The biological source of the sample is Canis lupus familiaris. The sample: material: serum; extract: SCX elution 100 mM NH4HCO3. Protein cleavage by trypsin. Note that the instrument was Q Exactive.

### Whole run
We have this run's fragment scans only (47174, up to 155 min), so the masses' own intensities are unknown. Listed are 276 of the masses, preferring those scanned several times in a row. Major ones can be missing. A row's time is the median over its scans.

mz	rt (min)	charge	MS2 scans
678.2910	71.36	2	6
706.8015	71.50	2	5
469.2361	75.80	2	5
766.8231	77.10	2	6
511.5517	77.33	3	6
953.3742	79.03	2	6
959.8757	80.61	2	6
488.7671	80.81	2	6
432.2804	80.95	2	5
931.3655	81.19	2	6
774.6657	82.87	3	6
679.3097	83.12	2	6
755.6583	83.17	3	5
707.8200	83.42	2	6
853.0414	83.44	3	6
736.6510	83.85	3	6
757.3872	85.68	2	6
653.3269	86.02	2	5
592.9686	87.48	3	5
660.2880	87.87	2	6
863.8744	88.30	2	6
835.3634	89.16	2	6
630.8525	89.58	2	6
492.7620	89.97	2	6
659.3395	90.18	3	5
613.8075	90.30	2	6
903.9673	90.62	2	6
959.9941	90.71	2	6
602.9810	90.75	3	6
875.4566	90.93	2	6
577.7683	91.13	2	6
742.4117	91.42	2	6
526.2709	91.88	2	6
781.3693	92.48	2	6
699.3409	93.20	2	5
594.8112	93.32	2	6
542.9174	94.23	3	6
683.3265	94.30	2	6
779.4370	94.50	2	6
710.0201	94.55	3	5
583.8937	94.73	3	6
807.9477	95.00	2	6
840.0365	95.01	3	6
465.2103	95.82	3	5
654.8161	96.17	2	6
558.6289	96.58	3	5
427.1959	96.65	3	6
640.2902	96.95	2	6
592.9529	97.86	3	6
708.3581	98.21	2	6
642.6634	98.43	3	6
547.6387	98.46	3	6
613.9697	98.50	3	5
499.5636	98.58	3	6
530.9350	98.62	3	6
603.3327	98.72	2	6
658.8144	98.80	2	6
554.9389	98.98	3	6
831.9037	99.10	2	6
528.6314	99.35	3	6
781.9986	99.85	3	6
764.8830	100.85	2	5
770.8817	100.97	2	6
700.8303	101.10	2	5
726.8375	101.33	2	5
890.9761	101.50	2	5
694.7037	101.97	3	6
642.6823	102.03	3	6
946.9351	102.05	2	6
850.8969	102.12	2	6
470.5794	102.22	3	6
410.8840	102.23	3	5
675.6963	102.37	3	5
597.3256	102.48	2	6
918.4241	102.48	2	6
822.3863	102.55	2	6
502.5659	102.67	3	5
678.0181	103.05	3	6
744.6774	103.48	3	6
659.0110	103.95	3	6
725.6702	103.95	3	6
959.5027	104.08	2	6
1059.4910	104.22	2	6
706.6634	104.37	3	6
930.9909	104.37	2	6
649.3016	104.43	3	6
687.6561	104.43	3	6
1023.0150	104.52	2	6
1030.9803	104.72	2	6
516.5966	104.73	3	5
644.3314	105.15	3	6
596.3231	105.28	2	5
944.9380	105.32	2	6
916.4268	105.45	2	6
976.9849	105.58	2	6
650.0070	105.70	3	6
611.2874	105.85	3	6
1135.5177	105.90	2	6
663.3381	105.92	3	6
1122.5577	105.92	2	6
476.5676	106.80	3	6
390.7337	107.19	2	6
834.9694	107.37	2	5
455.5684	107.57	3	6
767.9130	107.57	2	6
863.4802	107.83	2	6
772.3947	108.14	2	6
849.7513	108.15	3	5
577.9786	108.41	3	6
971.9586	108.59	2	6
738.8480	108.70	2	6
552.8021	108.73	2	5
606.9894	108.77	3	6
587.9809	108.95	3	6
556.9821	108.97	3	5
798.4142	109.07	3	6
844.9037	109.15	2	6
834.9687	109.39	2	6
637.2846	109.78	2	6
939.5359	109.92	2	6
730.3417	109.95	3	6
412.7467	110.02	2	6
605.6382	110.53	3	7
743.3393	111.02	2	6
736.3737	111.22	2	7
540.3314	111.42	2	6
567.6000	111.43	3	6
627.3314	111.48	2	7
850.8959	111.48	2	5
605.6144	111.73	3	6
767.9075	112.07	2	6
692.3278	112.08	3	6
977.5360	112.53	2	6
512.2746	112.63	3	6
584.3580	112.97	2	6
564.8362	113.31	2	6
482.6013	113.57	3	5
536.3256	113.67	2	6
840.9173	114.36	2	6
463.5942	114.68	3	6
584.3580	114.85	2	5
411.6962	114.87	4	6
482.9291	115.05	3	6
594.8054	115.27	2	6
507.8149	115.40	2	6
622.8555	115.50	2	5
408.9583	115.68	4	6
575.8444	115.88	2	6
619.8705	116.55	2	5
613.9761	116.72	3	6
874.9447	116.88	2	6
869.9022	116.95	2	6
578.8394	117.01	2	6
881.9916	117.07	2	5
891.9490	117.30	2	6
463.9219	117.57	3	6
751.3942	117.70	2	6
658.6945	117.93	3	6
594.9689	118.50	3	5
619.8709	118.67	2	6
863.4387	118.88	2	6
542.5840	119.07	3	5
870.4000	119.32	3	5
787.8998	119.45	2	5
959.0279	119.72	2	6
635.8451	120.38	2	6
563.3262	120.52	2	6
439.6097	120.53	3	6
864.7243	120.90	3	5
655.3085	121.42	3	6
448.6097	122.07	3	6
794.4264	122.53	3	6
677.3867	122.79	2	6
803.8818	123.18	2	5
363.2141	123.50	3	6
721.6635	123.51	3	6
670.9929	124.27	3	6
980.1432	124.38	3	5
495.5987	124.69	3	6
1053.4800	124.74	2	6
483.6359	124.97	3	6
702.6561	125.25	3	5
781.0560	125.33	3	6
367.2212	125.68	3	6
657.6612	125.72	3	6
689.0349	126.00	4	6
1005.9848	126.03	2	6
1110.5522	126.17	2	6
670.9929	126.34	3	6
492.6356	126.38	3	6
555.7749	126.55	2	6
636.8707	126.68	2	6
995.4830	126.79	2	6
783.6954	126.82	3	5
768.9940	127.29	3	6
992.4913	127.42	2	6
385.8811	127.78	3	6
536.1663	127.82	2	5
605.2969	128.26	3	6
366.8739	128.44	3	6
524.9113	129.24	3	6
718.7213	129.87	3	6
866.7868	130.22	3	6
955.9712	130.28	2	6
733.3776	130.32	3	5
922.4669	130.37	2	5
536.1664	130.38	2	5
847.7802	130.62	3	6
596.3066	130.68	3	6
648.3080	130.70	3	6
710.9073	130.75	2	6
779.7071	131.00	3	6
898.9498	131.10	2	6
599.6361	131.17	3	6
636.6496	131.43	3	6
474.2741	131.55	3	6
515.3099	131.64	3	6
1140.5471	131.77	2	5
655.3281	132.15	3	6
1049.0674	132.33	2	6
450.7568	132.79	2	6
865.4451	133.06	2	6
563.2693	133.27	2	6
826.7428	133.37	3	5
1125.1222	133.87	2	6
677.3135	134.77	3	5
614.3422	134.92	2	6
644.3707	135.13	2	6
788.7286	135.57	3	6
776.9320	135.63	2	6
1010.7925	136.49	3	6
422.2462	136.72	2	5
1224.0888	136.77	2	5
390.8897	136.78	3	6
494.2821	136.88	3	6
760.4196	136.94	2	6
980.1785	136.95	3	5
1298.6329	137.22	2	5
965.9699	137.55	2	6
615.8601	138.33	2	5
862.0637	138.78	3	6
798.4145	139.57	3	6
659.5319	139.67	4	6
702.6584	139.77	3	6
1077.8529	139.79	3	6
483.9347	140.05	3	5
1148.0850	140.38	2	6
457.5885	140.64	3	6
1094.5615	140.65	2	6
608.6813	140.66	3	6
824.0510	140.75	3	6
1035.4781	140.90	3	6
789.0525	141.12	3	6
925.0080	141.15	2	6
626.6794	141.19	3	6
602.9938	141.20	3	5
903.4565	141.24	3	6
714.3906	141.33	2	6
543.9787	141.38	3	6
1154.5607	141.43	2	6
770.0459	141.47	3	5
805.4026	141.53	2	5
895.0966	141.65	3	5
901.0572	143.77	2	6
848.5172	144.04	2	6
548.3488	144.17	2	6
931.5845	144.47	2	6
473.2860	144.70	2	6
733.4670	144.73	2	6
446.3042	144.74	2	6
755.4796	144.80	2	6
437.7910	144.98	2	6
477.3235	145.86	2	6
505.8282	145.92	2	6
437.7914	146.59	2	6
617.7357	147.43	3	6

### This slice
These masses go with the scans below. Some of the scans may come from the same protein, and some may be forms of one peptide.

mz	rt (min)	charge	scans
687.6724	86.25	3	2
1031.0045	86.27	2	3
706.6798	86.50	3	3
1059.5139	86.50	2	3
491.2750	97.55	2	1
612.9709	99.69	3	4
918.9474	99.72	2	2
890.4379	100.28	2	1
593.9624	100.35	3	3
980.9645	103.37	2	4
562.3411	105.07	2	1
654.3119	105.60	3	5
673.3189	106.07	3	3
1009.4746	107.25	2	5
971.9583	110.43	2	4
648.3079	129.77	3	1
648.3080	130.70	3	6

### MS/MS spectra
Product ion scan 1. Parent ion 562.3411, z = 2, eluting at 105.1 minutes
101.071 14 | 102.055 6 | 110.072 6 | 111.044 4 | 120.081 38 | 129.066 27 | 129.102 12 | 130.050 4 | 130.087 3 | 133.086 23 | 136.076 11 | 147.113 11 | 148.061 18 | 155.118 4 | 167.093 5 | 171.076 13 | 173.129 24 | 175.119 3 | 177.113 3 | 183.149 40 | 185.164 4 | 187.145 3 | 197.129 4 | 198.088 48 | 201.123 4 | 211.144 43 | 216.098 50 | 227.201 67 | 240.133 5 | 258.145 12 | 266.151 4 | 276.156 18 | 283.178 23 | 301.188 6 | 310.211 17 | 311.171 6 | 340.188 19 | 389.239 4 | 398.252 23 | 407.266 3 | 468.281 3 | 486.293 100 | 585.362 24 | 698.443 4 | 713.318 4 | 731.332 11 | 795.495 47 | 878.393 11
Peptide: GASLPIVPLEK
Probability correct: 99%
Peak assignments:
y1	147.113
y2	276.156
y3	389.239
y4	486.293
y5	585.362
y6	698.443
y7	795.495
y7(2+)	398.252
b2	129.066
b3	216.098
y1-H2O	129.102
y1-NH3	130.087
y2-H2O	258.145
y4-H2O	468.281
b3-H2O	198.088
b4-H2O	311.171
a2	101.071
internal SL-CO	173.129
internal LP-CO	183.149
internal VP	197.129
internal SL	201.123
internal LP	211.144
internal PIV	310.211
internal PLE	340.188
internal PIVP	407.266
imm(E)	102.055

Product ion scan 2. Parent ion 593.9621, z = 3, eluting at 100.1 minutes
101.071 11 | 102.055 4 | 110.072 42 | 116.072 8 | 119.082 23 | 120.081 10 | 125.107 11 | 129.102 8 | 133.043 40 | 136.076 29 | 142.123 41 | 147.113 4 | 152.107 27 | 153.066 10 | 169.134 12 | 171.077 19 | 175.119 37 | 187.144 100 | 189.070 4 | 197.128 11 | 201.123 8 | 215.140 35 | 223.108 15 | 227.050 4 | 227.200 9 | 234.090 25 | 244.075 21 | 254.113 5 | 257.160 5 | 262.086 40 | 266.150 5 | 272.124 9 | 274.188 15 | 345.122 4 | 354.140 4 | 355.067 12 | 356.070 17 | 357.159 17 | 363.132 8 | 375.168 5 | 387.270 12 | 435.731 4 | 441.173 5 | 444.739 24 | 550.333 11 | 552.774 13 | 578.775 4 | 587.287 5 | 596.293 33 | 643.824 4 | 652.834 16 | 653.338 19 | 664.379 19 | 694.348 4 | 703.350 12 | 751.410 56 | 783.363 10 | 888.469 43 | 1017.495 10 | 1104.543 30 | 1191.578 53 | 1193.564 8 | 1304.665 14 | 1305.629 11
Peptide: LTC[Carbamidomethyl]TLSSEHSNYIVR
Probability correct: 99%
Peak assignments:
y1	175.119
y2	274.188
y3	387.270
y4	550.333
y5	664.379
y6	751.410
y7	888.469
y7(2+)	444.739
y8	1017.495
y9	1104.543
y9(2+)	552.774
y10	1191.578
y10(2+)	596.293
y11	1304.665
y11(2+)	652.834
y12(2+)	703.350
y13(2+)	783.363
b2	215.140
b3	375.168
y2-NH3	257.160
y7-H2O(2+)	435.731
y10-H2O(2+)	587.287
y11-H2O(2+)	643.824
y12-H2O(2+)	694.348
b2-H2O	197.128
b3-H2O	357.159
a2	187.144
internal LS	201.123
internal TC[Carbamidomethyl]-CO	234.090
internal TC[Carbamidomethyl]-H2O	244.075
internal TC[Carbamidomethyl]	262.086
internal TC[Carbamidomethyl]T-H2O	345.122
internal SEH	354.140
internal TC[Carbamidomethyl]T	363.132
internal SSEH	441.173
imm(E)	102.055
imm(H)	110.072
imm(C(cam))	133.043
imm(Y)	136.076
y11(2+) M+1	653.338

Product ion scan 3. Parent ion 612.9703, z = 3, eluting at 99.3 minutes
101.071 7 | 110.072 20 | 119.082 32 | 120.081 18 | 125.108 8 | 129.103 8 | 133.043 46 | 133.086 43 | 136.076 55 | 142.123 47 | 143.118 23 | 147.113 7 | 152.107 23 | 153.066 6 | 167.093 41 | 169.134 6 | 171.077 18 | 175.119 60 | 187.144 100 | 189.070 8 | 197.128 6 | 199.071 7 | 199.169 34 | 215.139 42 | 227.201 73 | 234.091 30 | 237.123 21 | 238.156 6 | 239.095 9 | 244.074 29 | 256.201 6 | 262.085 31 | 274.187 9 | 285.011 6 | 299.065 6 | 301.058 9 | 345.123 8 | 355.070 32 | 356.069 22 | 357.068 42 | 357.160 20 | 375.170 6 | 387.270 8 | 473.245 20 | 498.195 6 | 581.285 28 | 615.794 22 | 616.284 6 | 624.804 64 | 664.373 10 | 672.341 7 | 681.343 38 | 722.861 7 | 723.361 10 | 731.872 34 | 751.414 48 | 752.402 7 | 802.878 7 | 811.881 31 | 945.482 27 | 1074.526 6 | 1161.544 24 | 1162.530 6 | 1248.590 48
Relative to scan 2, the neutral mass is about 57.02 Da heavier. Shared peaks include scan 2's b2, b3, y1, y2, y3, y5 and y6. Shifted by that mass, divided by the ion's charge: scan 2's y7 to 945.482, y7(2+) to 473.245, y8 to 1074.526, y9 to 1161.544, y9(2+) to 581.285.
Peptide: LTC[Carbamidomethyl]TLSSEH[Carbamidomethyl]SNYIVR
Probability correct: 90%
Peak assignments:
y1	175.119
y2	274.187
y3	387.270
y5	664.373
y6	751.414
y7	945.482
y7(2+)	473.245
y8	1074.526
y9	1161.544
y9(2+)	581.285
y10	1248.590
y10(2+)	624.804
y11(2+)	681.343
y12(2+)	731.872
y13(2+)	811.881
b2	215.139
b3	375.170
y10-H2O(2+)	615.794
y10-NH3(2+)	616.284
y11-H2O(2+)	672.341
y12-H2O(2+)	722.861
y12-NH3(2+)	723.361
y13-H2O(2+)	802.878
b2-H2O	197.128
b3-H2O	357.160
a2	187.144
internal TC[Carbamidomethyl]-CO	234.091
internal TC[Carbamidomethyl]-H2O	244.074
internal TC[Carbamidomethyl]	262.085
internal SSEH[Carbamidomethyl]	498.195
imm(H)	110.072
imm(C(cam))	133.043
imm(Y)	136.076

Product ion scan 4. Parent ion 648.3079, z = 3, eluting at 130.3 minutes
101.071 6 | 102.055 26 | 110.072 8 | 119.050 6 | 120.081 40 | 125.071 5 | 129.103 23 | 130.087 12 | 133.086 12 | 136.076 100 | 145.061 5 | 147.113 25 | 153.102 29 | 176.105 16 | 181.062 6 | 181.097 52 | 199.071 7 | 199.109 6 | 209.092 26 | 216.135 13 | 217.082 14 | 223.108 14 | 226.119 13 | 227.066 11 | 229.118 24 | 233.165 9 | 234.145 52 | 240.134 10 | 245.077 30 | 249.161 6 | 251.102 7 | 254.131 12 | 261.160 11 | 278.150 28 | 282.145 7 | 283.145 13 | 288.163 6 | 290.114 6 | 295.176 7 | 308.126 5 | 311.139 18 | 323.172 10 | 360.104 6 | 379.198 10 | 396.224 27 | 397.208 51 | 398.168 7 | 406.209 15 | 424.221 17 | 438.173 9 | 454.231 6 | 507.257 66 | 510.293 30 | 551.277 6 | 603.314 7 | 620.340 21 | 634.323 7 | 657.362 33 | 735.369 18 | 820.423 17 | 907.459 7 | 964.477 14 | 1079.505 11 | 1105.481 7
Peptide: TT[Dehydrated]PPQLDEDGSYFLYSK
Probability correct: 50%
Lower-ranked matches: T[Dehydrated]TPPQLDEDGSYFLYSK (25%); TTPPQLD[Dehydrated]EDGSYFLYSK (5%)
Peak assignments (top candidate):
y1	147.113
y2	234.145
y3	397.208
y3(2+)	199.109
y4	510.293
y5	657.362
y6	820.423
y7	907.459
y7(2+)	454.231
y8	964.477
y9	1079.505
b3	282.145
b4	379.198
b5	507.257
b6	620.340
b7	735.369
y1-H2O	129.103
y1-NH3	130.087
y2-H2O	216.135
b6-NH3	603.314
b11-H2O	1105.481
internal GS	145.061
internal T[Dehydrated]P-CO	153.102
internal T[Dehydrated]P	181.097
internal DE-CO	217.082
internal SY-CO	223.108
internal PQ	226.119
internal DE-H2O	227.066
internal LD	229.118
internal FL-CO	233.165
internal DE	245.077
internal SY	251.102
internal FL	261.160
internal T[Dehydrated]PP	278.150
internal YF-CO	283.145
internal GSY-H2O	290.114
internal GSY	308.126
internal YF	311.139
internal PPQ	323.172
internal DED	360.104
internal SYF	398.168
internal T[Dehydrated]PPQ	406.209
internal YFL	424.221
imm(Q)	101.071
imm(E)	102.055
imm(F)	120.081
imm(Y)	136.076

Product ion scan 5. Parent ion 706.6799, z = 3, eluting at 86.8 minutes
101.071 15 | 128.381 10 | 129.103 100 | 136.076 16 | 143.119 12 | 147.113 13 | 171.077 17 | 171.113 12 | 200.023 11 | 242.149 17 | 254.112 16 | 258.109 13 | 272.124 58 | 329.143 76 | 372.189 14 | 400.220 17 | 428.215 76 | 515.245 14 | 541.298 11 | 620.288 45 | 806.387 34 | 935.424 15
Peptide: [Carbamidomethyl]-VDGVIQDTGIQESVTEQDK
Probability correct: 40%
Peak assignments:
y1	147.113
y5	620.288
y7	806.387
y8	935.424
b2	272.124
b3	329.143
b4	428.215
b5	541.298
y3-H2O	372.189
b2-H2O	254.112
a1	129.103
a4	400.220
internal GI-CO	143.119
internal GI	171.113
internal IQ	242.149
internal QE	258.109
imm(Q)	101.071

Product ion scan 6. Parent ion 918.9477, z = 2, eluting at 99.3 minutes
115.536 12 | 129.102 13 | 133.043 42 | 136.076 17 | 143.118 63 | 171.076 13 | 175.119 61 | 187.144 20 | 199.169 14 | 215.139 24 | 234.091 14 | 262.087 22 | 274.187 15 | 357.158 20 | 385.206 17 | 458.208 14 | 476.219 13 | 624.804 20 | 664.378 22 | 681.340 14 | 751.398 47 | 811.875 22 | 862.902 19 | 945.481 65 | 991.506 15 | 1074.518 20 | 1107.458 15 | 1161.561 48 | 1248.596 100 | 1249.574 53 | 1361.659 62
Same neutral mass as scan 3, in a different charge state and at about the same time. Recurring here: scan 3's y6, y7, y8, y9, y10, y10(2+), y11(2+) and y13(2+).
Peptide: LTC[Carbamidomethyl]TLSSEH[Carbamidomethyl]SNYIVR
Probability correct: 75%
Peak assignments:
y1	175.119
y2	274.187
y5	664.378
y6	751.398
y7	945.481
y8	1074.518
y9	1161.561
y10	1248.596
y10(2+)	624.804
y11	1361.659
y11(2+)	681.340
y13(2+)	811.875
b2	215.139
b4	476.219
b3-H2O	357.158
b4-H2O	458.208
a2	187.144
internal TC[Carbamidomethyl]-CO	234.091
internal TC[Carbamidomethyl]	262.087
imm(C(cam))	133.043
imm(Y)	136.076

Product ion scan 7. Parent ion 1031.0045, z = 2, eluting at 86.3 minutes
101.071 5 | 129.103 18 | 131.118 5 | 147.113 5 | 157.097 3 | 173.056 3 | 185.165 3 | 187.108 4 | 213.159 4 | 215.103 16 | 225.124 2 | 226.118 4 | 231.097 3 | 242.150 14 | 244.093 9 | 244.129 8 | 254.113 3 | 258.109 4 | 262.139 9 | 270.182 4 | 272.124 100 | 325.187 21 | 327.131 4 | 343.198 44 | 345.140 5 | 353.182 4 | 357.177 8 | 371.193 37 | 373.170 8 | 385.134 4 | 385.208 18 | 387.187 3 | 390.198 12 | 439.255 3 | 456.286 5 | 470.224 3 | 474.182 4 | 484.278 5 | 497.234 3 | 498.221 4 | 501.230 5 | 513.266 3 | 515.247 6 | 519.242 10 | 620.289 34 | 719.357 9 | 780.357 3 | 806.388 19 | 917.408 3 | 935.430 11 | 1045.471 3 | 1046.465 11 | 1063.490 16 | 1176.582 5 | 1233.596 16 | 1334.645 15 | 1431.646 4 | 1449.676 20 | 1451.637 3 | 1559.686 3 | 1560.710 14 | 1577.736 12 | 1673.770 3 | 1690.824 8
Peptide: VDGVIQDTGIQESVTEQDK
Probability correct: 99%
Peak assignments:
y1	147.113
y2	262.139
y3	390.198
y4	519.242
y5	620.289
y6	719.357
y7	806.388
y8	935.430
y9	1063.490
y10	1176.582
y11	1233.596
y12	1334.645
y13	1449.676
y14	1577.736
y15	1690.824
b2	215.103
b3	272.124
b4	371.193
b5	484.278
y1-H2O	129.103
y3-NH3	373.170
y4-H2O	501.230
y9-H2O	1045.471
y9-NH3	1046.465
y14-NH3	1560.710
y14-H2O(2+)	780.357
b3-H2O	254.113
b4-H2O	353.182
a2	187.108
a3	244.129
a4	343.198
internal GV	157.097
internal DG	173.056
internal VI-CO	185.165
internal VI	213.159
internal TE	231.097
internal IQ	242.150
internal QD	244.093
internal QE	258.109
internal GVI	270.182
internal QDT-H2O	327.131
internal QDT	345.140
internal IQD	357.177
internal DGVI	385.208
internal DTGI	387.187
internal TEQD	474.182
imm(Q)	101.071

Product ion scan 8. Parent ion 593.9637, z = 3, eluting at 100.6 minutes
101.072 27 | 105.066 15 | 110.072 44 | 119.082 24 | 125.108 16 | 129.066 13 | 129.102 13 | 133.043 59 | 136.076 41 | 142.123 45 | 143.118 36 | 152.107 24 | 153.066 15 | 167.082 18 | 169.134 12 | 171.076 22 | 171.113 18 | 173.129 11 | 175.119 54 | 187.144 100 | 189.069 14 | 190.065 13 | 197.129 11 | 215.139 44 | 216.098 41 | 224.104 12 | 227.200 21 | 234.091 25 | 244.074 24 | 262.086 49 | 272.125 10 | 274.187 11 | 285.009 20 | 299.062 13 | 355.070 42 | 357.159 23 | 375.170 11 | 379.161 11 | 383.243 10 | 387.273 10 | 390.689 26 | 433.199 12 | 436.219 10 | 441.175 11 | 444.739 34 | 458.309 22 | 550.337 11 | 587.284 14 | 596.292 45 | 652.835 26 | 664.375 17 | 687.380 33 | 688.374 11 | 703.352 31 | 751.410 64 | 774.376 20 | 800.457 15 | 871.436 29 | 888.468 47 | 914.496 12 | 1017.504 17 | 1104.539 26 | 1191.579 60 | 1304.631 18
The same precursor as scan 2. Shared peaks include scan 2's y7, y7(2+), y8, y9, y10, y10(2+), y11(2+) and y12(2+).
Peptide: LTC[Carbamidomethyl]TLSSEHSNYIVR
Probability correct: 99%
Peak assignments:
y1	175.119
y2	274.187
y3	387.273
y4	550.337
y5	664.375
y6	751.410
y7	888.468
y7(2+)	444.739
y8	1017.504
y9	1104.539
y10	1191.579
y10(2+)	596.292
y11(2+)	652.835
y12(2+)	703.352
b2	215.139
b3	375.170
y7-NH3	871.436
y10-H2O(2+)	587.284
b2-H2O	197.129
b3-H2O	357.159
a2	187.144
internal TC[Carbamidomethyl]-CO	234.091
internal TC[Carbamidomethyl]-H2O	244.074
internal TC[Carbamidomethyl]	262.086
internal SSEH	441.175
imm(H)	110.072
imm(C(cam))	133.043
imm(Y)	136.076

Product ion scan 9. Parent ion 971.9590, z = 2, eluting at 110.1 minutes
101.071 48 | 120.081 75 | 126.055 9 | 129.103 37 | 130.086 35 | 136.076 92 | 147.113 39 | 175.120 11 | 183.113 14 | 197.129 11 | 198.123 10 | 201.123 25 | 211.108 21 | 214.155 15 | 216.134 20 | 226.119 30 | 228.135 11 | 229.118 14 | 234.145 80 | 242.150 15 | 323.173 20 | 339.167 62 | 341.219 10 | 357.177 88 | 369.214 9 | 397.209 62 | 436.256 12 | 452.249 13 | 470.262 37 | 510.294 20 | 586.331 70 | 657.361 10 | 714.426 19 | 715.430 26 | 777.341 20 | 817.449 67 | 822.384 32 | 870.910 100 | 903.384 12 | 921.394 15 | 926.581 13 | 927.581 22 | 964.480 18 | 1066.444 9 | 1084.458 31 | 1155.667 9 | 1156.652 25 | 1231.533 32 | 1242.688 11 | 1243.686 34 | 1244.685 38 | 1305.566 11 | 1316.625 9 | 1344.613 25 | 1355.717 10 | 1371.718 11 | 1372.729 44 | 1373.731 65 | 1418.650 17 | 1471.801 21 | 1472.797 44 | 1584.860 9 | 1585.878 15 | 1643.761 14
Peptide: TTPPQLD[Dehydrated]EDGSYFLYSK
Probability correct: 45%
Lower-ranked matches: TTPPQLDED[Dehydrated]GSYFLYSK (40%); TTPPQLDE[Dehydrated]DGSYFLYSK (5%)
Peak assignments (top candidate):
y1	147.113
y2	234.145
y4	510.294
y5	657.361
y8	964.480
y11	1305.566
y12	1418.650
y14	1643.761
y14(2+)	822.384
y15(2+)	870.910
b4	397.209
y1-H2O	129.103
y1-NH3	130.086
y2-H2O	216.134
a4	369.214
internal PPQ	323.173
internal QLD[Dehydrated]	339.167
internal PPQL	436.256
imm(Q)	101.071
imm(F)	120.081
imm(Y)	136.076

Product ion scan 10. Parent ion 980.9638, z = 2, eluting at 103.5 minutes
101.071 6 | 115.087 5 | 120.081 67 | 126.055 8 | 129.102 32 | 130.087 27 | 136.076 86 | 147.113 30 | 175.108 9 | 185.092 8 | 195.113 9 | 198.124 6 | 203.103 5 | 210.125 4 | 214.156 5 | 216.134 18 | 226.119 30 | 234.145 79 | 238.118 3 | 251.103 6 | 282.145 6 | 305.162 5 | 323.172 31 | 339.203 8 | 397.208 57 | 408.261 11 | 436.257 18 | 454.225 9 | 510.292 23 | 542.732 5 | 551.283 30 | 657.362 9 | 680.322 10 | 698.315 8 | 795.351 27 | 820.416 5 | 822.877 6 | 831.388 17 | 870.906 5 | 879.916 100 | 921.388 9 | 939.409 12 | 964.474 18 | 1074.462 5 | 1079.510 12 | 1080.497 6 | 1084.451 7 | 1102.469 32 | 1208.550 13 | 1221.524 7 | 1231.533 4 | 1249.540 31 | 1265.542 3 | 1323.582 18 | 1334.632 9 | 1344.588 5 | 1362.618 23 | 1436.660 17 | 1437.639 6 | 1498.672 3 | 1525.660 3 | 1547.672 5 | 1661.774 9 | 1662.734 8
Peptide: TTPPQLDEDGSYFLYSK
Probability correct: 99%
Peak assignments:
y1	147.113
y2	234.145
y4	510.292
y5	657.362
y8	964.474
y9	1079.510
y10	1208.550
y11	1323.582
y12	1436.660
y14	1661.774
y14(2+)	831.388
y15(2+)	879.916
b2	203.103
b4	397.208
y1-H2O	129.102
y1-NH3	130.087
y2-H2O	216.134
y14-NH3(2+)	822.877
y15-H2O(2+)	870.906
b2-H2O	185.092
b3-H2O	282.145
a2	175.108
internal PP	195.113
internal PQ-CO	198.124
internal PQ	226.119
internal SY	251.103
internal PPQ	323.172
internal PQL	339.203
internal PPQL	436.257
internal PPQLD	551.283
internal PPQLDE	680.322
imm(Q)	101.071
imm(F)	120.081
imm(Y)	136.076

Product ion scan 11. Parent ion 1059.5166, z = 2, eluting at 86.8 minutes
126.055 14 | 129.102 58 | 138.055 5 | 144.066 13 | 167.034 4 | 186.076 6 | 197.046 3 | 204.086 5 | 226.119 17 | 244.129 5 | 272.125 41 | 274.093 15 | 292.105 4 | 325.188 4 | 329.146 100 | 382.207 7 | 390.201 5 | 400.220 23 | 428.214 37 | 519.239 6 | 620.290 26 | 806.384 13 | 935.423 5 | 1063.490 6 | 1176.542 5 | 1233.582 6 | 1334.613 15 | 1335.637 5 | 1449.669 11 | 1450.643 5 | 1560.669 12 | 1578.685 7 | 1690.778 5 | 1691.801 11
Against scan 7, the neutral mass is about 57.02 Da heavier. Recurring here: that scan's y3, y4, y5, y7, y8, y9, y11 and y13. Moved by the same mass: scan 7's b2 to 272.125, b3 to 329.146, b4 to 428.214.
Peptide: [Carbamidomethyl]-VDGVIQDTGIQESVTEQDK
Probability correct: 70%
Peak assignments:
y3	390.201
y4	519.239
y5	620.290
y7	806.384
y8	935.423
y9	1063.490
y11	1233.582
y13	1449.669
b2	272.125
b3	329.146
b4	428.214
a1	129.102
a2	244.129
a4	400.220

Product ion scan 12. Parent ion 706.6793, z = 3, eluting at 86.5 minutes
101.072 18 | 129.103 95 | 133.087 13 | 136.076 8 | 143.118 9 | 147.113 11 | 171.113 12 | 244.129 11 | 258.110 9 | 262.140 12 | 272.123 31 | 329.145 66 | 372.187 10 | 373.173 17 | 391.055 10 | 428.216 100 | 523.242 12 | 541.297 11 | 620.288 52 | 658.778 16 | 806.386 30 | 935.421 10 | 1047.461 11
Relative to scan 7, this peptide measures about 57.02 Da heavier. The peaks in common include scan 7's y1, y2, y5, y7 and y8. Moved by the same mass: that scan's b2 to 272.123, b3 to 329.145, b4 to 428.216, b5 to 541.297.
Peptide: [Carbamidomethyl]-VDGVIQDTGIQESVTEQDK
Probability correct: 70%
Peak assignments:
y1	147.113
y2	262.140
y5	620.288
y7	806.386
y8	935.421
b2	272.123
b3	329.145
b4	428.216
b5	541.297
y3-H2O	372.187
y3-NH3	373.173
y9-H2O(2+)	523.242
a1	129.103
a2	244.129
internal GI-CO	143.118
internal GI	171.113
internal QE	258.110
imm(Q)	101.072

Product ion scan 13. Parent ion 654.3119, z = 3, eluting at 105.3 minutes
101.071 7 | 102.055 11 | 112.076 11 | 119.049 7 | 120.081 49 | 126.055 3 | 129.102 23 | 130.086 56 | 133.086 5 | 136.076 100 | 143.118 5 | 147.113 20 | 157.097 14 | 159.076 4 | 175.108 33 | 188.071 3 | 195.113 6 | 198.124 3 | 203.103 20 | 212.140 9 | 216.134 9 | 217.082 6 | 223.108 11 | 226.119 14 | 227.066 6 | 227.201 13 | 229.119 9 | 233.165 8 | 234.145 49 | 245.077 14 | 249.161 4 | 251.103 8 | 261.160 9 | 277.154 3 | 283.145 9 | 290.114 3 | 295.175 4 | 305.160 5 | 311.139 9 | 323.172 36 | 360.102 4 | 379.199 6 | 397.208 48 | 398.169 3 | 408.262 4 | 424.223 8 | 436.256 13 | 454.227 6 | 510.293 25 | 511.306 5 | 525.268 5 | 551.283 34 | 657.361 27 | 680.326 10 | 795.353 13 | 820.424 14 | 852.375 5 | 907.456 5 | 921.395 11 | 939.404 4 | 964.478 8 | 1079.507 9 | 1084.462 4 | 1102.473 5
Same neutral mass as scan 10, at another charge, but 2 min later. Shared peaks include that scan's b2, b4, y1, y2, y4, y5, y8 and y9.
Peptide: TTPPQLDEDGSYFLYSK
Probability correct: 99%
Peak assignments:
y1	147.113
y2	234.145
y4	510.293
y5	657.361
y6	820.424
y7	907.456
y7(2+)	454.227
y8	964.478
y9	1079.507
b2	203.103
b4	397.208
b5	525.268
y1-H2O	129.102
y1-NH3	130.086
y2-H2O	216.134
b4-H2O	379.199
a2	175.108
internal PP	195.113
internal PQ-CO	198.124
internal DE-CO	217.082
internal SY-CO	223.108
internal PQ	226.119
internal DE-H2O	227.066
internal LD	229.119
internal FL-CO	233.165
internal DE	245.077
internal LY-CO	249.161
internal SY	251.103
internal FL	261.160
internal LY	277.154
internal YF-CO	283.145
internal YF	311.139
internal PPQ	323.172
internal DED	360.102
internal SYF	398.169
internal YFL	424.223
internal PPQL	436.256
internal PPQLD	551.283
internal PPQLDE	680.326
imm(Q)	101.071
imm(E)	102.055
imm(F)	120.081
imm(Y)	136.076

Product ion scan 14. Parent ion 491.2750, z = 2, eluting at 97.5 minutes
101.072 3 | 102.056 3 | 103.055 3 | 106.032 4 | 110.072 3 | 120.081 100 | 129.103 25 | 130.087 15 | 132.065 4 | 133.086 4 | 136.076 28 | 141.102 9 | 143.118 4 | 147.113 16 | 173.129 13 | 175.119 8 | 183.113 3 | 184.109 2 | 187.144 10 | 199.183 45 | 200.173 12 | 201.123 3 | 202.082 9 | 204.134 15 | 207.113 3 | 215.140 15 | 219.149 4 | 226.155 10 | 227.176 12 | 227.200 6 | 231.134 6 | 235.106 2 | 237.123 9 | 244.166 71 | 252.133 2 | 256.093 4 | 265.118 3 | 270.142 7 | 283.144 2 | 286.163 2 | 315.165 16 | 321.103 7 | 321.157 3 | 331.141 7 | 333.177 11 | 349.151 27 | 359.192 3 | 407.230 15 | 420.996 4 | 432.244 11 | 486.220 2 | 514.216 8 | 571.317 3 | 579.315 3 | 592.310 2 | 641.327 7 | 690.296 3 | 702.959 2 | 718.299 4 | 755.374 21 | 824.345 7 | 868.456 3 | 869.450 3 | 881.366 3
Peptide: LLNSFYPK
Probability correct: 99%
Peak assignments:
y1	147.113
y2	244.166
y3	407.230
y5	641.327
y6	755.374
y7	868.456
b2	227.176
y1-H2O	129.103
y1-NH3	130.087
y2-H2O	226.155
a2	199.183
internal NS	202.082
internal SF-CO	207.113
internal SF	235.106
internal LNS	315.165
internal NSF-H2O	331.141
internal NSF	349.151
imm(F)	120.081
imm(Y)	136.076

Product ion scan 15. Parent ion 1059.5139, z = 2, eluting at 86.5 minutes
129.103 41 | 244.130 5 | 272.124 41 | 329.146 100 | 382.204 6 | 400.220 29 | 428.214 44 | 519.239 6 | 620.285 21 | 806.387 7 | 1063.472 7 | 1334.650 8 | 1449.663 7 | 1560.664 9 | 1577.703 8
Against scan 7, the neutral mass is about 57.02 Da heavier. The peaks in common include scan 7's y4, y5, y7, y9, y12, y13 and y14. Shifted by that mass: scan 7's b2 to 272.124, b3 to 329.146, b4 to 428.214.
Peptide: [Carbamidomethyl]-VDGVIQDTGIQESVTEQDK
Probability correct: 70%
Peak assignments:
y4	519.239
y5	620.285
y7	806.387
y9	1063.472
y12	1334.650
y13	1449.663
y14	1577.703
b2	272.124
b3	329.146
b4	428.214
a1	129.103
a2	244.130
a4	400.220

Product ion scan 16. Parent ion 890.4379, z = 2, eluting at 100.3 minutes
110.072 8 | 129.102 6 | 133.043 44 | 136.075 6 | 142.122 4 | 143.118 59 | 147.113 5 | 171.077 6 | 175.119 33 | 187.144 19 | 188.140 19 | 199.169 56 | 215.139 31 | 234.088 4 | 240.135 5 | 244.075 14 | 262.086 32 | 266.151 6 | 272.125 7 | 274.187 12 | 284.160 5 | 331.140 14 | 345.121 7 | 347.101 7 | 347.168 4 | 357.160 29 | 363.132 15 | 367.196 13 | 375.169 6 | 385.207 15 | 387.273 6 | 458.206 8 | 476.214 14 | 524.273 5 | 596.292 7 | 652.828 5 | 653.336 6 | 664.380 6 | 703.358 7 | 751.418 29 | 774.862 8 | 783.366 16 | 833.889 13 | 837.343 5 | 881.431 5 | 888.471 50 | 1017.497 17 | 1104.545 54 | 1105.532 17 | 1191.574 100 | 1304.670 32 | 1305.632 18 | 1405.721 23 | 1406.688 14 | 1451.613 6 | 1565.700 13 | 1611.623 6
Same neutral mass as scan 2, at another charge and at about the same time. Shared peaks include scan 2's y8, y9, y10, y10(2+), y11, y11(2+), y12(2+) and y13(2+).
Peptide: LTC[Carbamidomethyl]TLSSEHSNYIVR
Probability correct: 99%
Peak assignments:
y1	175.119
y2	274.187
y3	387.273
y5	664.380
y6	751.418
y7	888.471
y8	1017.497
y9	1104.545
y10	1191.574
y10(2+)	596.292
y11	1304.670
y11(2+)	652.828
y12	1405.721
y12(2+)	703.358
y13(2+)	783.366
y14(2+)	833.889
b2	215.139
b3	375.169
b4	476.214
y13-NH3(2+)	774.862
b3-H2O	357.160
b4-H2O	458.206
a2	187.144
precursor-H2O(2+)	881.431
internal TC[Carbamidomethyl]-H2O	244.075
internal TC[Carbamidomethyl]	262.086
internal TC[Carbamidomethyl]T-H2O	345.121
internal TC[Carbamidomethyl]T	363.132
imm(H)	110.072
imm(C(cam))	133.043
imm(Y)	136.075

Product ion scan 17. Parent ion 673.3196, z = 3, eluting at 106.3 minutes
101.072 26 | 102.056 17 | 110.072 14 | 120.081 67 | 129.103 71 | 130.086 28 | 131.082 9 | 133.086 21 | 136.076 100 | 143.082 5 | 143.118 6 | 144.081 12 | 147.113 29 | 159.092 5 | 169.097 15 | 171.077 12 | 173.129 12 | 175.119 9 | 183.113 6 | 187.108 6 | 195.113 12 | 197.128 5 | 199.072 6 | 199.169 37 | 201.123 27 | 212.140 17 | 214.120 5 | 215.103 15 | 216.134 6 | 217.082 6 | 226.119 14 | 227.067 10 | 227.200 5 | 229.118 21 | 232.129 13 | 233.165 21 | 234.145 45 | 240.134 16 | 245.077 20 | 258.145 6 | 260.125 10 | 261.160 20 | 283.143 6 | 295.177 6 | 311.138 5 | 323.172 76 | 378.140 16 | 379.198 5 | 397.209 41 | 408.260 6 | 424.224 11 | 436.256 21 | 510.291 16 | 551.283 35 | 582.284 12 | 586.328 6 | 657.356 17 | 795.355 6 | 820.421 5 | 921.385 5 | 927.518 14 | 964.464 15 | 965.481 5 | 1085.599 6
Relative to scan 13, the neutral mass is about 57.02 Da heavier. Recurring here: scan 13's y1, y2, y4, y5, y6 and y8. Shifted by that mass: that scan's b2 to 260.125, b5 to 582.284.
Peptide: [Carbamidomethyl]-TTPPQLDEDGSYFLYSK
Probability correct: 65%
Peak assignments:
y1	147.113
y2	234.145
y3	397.209
y4	510.291
y5	657.356
y6	820.421
y8	964.464
b2	260.125
b5	582.284
y1-H2O	129.103
y1-NH3	130.086
y2-H2O	216.134
y3-H2O	379.198
a1	131.082
a2	232.129
internal PPQ	323.172
internal YFL	424.224
internal PPQL	436.256
internal PPQLD	551.283
imm(Q)	101.072
imm(E)	102.056
imm(F)	120.081
imm(Y)	136.076

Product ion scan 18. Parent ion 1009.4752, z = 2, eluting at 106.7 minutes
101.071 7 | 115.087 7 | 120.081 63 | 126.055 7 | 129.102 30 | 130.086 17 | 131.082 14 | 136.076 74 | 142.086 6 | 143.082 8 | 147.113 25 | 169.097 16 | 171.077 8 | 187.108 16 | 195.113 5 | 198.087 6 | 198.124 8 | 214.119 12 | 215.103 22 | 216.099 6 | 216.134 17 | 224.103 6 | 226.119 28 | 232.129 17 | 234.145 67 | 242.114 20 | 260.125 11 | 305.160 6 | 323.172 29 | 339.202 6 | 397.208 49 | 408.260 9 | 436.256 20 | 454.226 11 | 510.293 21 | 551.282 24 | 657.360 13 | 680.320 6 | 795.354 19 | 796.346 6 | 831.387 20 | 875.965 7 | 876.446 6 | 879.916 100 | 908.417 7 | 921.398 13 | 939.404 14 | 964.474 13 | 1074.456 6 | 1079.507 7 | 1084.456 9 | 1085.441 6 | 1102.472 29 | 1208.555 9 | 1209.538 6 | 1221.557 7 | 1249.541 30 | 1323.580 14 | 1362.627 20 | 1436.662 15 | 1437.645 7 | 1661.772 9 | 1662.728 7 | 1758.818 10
Against scan 13, the neutral mass is about 57.02 Da heavier. The peaks in common include that scan's y1, y2, y4, y5, y8 and y9. Moved by the same mass: scan 13's b2 to 260.125, b4 to 454.226.
Peptide: [Carbamidomethyl]-TTPPQLDEDGSYFLYSK
Probability correct: 65%
Peak assignments:
y1	147.113
y2	234.145
y3	397.208
y4	510.293
y5	657.360
y8	964.474
y9	1079.507
y10	1208.555
y11	1323.580
y12	1436.662
y14	1661.772
y14(2+)	831.387
y15	1758.818
y15(2+)	879.916
b2	260.125
b4	454.226
y1-H2O	129.102
y1-NH3	130.086
y2-H2O	216.134
b2-H2O	242.114
a1	131.082
a2	232.129
internal PP	195.113
internal PQ-CO	198.124
internal PQ	226.119
internal PPQ	323.172
internal PQL	339.202
internal PPQL	436.256
internal PPQLD	551.282
imm(Q)	101.071
imm(F)	120.081
imm(Y)	136.076

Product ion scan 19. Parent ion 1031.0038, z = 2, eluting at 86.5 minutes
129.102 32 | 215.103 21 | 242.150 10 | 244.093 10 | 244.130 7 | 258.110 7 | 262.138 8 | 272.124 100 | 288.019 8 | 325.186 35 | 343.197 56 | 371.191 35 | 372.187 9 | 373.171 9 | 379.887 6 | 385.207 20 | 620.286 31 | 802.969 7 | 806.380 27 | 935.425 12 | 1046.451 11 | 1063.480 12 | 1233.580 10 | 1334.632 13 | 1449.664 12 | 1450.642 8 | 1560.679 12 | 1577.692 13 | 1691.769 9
The same precursor as scan 7 and at about the same time. Shared peaks include scan 7's y2, y5, y7, y8, y9, y11, y12 and y13.
Peptide: VDGVIQDTGIQESVTEQDK
Probability correct: 99%
Peak assignments:
y2	262.138
y5	620.286
y7	806.380
y8	935.425
y9	1063.480
y11	1233.580
y12	1334.632
y13	1449.664
y14	1577.692
b2	215.103
b3	272.124
b4	371.191
y1-H2O	129.102
y3-H2O	372.187
y3-NH3	373.171
y9-NH3	1046.451
y14-NH3	1560.679
a3	244.130
a4	343.197
internal IQ	242.150
internal QD	244.093
internal QE	258.110
internal DGVI	385.207

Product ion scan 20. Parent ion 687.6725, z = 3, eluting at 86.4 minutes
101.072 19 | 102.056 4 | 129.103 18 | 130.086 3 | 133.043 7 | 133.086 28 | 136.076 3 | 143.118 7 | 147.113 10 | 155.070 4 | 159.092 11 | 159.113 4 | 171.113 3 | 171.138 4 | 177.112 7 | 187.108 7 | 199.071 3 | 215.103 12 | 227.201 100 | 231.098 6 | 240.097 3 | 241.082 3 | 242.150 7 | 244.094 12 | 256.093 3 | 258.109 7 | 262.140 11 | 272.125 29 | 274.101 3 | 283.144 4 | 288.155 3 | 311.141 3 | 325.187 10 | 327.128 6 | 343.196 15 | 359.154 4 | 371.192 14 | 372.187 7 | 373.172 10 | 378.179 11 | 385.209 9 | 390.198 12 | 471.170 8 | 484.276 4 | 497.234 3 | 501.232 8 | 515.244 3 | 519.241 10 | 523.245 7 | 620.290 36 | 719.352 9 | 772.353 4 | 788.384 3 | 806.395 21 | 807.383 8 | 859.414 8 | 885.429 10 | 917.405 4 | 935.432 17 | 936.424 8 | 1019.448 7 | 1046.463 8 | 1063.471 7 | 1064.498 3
The same neutral mass as scan 7, at another charge and at about the same time. The peaks in common include scan 7's y1, y2, y3, y4, y5, y6, y7 and y8.
Peptide: VDGVIQDTGIQESVTEQDK
Probability correct: 99%
Peak assignments:
y1	147.113
y2	262.140
y3	390.198
y4	519.241
y5	620.290
y6	719.352
y7	806.395
y8	935.432
b2	215.103
b3	272.125
b4	371.192
b5	484.276
b9	885.429
y1-H2O	129.103
y1-NH3	130.086
y3-H2O	372.187
y3-NH3	373.172
y4-H2O	501.232
y7-H2O	788.384
y9-NH3	1046.463
y9-H2O(2+)	523.245
a2	187.108
a4	343.196
internal GI-CO	143.118
internal GI	171.113
internal TE	231.098
internal QE-H2O	240.097
internal IQ	242.150
internal QD	244.094
internal DTG-H2O	256.093
internal QE	258.109
internal DTG	274.101
internal SVT	288.155
internal TEQ	359.154
internal DGVI	385.209
imm(Q)	101.072
imm(E)	102.056

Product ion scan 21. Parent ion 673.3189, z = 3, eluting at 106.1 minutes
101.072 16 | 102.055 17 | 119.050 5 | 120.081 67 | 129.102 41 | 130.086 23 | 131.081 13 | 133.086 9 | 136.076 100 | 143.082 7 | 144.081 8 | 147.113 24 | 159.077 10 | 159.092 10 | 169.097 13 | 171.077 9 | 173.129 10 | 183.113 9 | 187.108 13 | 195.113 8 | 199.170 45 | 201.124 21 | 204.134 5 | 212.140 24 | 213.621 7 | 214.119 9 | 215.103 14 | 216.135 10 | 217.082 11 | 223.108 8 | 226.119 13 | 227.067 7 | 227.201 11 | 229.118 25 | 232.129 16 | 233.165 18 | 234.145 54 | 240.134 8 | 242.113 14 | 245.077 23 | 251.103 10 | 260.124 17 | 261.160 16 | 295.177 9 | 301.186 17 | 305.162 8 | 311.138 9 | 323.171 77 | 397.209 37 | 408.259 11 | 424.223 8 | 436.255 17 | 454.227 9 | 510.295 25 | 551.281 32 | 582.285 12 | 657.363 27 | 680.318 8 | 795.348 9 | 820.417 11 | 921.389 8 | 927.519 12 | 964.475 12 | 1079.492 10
Relative to scan 13, this peptide measures about 57.02 Da heavier. Recurring here: scan 13's y1, y2, y4, y5, y6, y8 and y9. Moved by the same mass: that scan's b2 to 260.124, b4 to 454.227, b5 to 582.285.
Peptide: [Carbamidomethyl]-TTPPQLDEDGSYFLYSK
Probability correct: 90%
Peak assignments:
y1	147.113
y2	234.145
y3	397.209
y4	510.295
y5	657.363
y6	820.417
y8	964.475
y9	1079.492
b1	159.077
b2	260.124
b4	454.227
b5	582.285
y1-H2O	129.102
y1-NH3	130.086
y2-H2O	216.135
b2-H2O	242.113
a1	131.081
a2	232.129
internal PP	195.113
internal LD-CO	201.124
internal DE-CO	217.082
internal SY-CO	223.108
internal PQ	226.119
internal DE-H2O	227.067
internal LD	229.118
internal FL-CO	233.165
internal DE	245.077
internal SY	251.103
internal FL	261.160
internal YF	311.138
internal PPQ	323.171
internal YFL	424.223
internal PPQL	436.255
internal PPQLD	551.281
imm(Q)	101.072
imm(E)	102.055
imm(F)	120.081
imm(Y)	136.076

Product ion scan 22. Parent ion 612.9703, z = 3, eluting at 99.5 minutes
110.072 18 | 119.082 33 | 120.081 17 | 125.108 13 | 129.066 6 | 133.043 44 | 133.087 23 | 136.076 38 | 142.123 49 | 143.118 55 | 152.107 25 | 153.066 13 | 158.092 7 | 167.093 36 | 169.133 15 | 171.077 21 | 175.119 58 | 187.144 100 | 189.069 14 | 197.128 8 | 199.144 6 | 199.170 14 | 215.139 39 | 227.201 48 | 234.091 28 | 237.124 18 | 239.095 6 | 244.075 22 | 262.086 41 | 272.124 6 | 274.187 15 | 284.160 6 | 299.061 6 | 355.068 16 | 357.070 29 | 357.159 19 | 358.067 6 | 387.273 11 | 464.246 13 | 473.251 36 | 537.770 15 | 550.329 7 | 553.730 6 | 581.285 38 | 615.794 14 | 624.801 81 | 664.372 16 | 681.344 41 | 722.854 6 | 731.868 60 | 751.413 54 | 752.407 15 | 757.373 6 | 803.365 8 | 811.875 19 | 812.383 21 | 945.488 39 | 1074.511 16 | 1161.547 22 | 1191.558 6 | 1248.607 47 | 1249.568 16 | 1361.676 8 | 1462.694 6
The same precursor as scan 3 and at about the same time. Recurring here: scan 3's y7(2+), y9, y9(2+), y10, y10(2+), y11(2+), y12(2+) and y13(2+).
Peptide: LTC[Carbamidomethyl]TLSSEH[Carbamidomethyl]SNYIVR
Probability correct: 90%
Peak assignments:
y1	175.119
y2	274.187
y3	387.273
y4	550.329
y5	664.372
y6	751.413
y7	945.488
y7(2+)	473.251
y8(2+)	537.770
y9	1161.547
y9(2+)	581.285
y10	1248.607
y10(2+)	624.801
y11	1361.676
y11(2+)	681.344
y12(2+)	731.868
y13(2+)	811.875
b2	215.139
y1-NH3	158.092
y7-H2O(2+)	464.246
y10-H2O(2+)	615.794
y12-H2O(2+)	722.854
y13-NH3(2+)	803.365
b2-H2O	197.128
b3-H2O	357.159
a2	187.144
internal TC[Carbamidomethyl]-CO	234.091
internal TC[Carbamidomethyl]-H2O	244.075
internal TC[Carbamidomethyl]	262.086
imm(H)	110.072
imm(C(cam))	133.043
imm(Y)	136.076
y13(2+) M+1	812.383

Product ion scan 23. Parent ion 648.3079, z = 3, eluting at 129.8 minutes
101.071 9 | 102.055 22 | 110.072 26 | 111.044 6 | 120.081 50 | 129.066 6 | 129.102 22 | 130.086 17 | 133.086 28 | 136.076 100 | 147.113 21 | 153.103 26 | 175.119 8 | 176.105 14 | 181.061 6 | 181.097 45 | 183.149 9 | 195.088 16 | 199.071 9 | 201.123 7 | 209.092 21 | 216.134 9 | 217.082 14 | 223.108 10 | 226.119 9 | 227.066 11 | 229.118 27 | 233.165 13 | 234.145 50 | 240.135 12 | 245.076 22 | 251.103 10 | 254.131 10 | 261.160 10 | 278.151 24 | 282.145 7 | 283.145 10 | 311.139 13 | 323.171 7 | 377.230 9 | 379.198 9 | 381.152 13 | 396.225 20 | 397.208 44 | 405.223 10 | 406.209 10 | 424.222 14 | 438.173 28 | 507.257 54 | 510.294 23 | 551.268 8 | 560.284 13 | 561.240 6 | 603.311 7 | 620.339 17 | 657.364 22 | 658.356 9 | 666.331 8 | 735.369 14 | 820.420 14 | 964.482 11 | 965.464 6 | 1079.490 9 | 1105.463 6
Peptide: TT[Dehydrated]PPQLDEDGSYFLYSK
Probability correct: 50%
Lower-ranked matches: T[Dehydrated]TPPQLDEDGSYFLYSK (25%); TTPPQLD[Dehydrated]EDGSYFLYSK (10%)
Peak assignments (top candidate):
y1	147.113
y2	234.145
y3	397.208
y4	510.294
y5	657.364
y6	820.420
y8	964.482
b3	282.145
b4	379.198
b5	507.257
b6	620.339
b7	735.369
y1-H2O	129.102
y1-NH3	130.086
y2-H2O	216.134
b6-NH3	603.311
internal T[Dehydrated]P-CO	153.103
internal T[Dehydrated]P	181.097
internal LD-CO	201.123
internal DE-CO	217.082
internal SY-CO	223.108
internal PQ	226.119
internal DE-H2O	227.066
internal LD	229.118
internal FL-CO	233.165
internal DE	245.076
internal SY	251.103
internal FL	261.160
internal T[Dehydrated]PP	278.151
internal YF-CO	283.145
internal YF	311.139
internal PPQ	323.171
internal T[Dehydrated]PPQ	406.209
internal YFL	424.222
imm(Q)	101.071
imm(E)	102.055
imm(F)	120.081
imm(Y)	136.076

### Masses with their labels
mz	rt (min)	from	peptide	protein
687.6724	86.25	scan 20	VDGVIQDTGIQESVTEQDK	Ig-like domain-containing protein (A0A8I3NNP1)
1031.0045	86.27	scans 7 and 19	VDGVIQDTGIQESVTEQDK	Ig-like domain-containing protein (A0A8I3NNP1)
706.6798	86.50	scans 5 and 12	[Carbamidomethyl]-VDGVIQDTGIQESVTEQDK (uncertain)	Ig-like domain-containing protein (A0A8I3NNP1), if the peptide is right
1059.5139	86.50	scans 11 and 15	[Carbamidomethyl]-VDGVIQDTGIQESVTEQDK (uncertain)	Ig-like domain-containing protein (A0A8I3NNP1), if the peptide is right
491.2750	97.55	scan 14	LLNSFYPK	Ig-like domain-containing protein (A0A8I3NNP1)
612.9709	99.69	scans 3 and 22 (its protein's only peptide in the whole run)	LTC[Carbamidomethyl]TLSSEH[Carbamidomethyl]SNYIVR	Ig-like domain-containing protein (A0A8I3PYZ4) (rests on one peptide)
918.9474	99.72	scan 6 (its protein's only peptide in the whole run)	LTC[Carbamidomethyl]TLSSEH[Carbamidomethyl]SNYIVR (uncertain)	Ig-like domain-containing protein (A0A8I3PYZ4), if the peptide is right (rests on one peptide)
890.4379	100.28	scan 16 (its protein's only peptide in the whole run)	LTC[Carbamidomethyl]TLSSEHSNYIVR	Ig-like domain-containing protein (A0A8I3PYZ4) (rests on one peptide)
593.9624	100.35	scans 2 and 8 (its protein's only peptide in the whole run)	LTC[Carbamidomethyl]TLSSEHSNYIVR	Ig-like domain-containing protein (A0A8I3PYZ4) (rests on one peptide)
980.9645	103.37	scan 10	TTPPQLDEDGSYFLYSK	Ig-like domain-containing protein (A0A8C0Q6U1)
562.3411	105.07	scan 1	GASLPIVPLEK	C1S
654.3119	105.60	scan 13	TTPPQLDEDGSYFLYSK	Ig-like domain-containing protein (A0A8C0Q6U1)
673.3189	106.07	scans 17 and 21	[Carbamidomethyl]-TTPPQLDEDGSYFLYSK	Ig-like domain-containing protein (A0A8C0Q6U1)
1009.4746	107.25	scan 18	[Carbamidomethyl]-TTPPQLDEDGSYFLYSK (uncertain)	Ig-like domain-containing protein (A0A8C0Q6U1), if the peptide is right
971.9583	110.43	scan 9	TTPPQLD[Dehydrated]EDGSYFLYSK (site uncertain)	Ig-like domain-containing protein (A0A8C0Q6U1)
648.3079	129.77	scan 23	TT[Dehydrated]PPQLDEDGSYFLYSK (site uncertain)	Ig-like domain-containing protein (A0A8C0Q6U1)
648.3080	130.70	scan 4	TT[Dehydrated]PPQLDEDGSYFLYSK (site uncertain)	Ig-like domain-containing protein (A0A8C0Q6U1)

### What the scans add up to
- Scans 7, 14, 19 and 20: 2 peptides of Ig-like domain-containing protein (A0A8I3NNP1). These scans cover residues 142-149 and 157-175 of its 224 residues. Scans 5, 11, 12 and 15 may belong here too.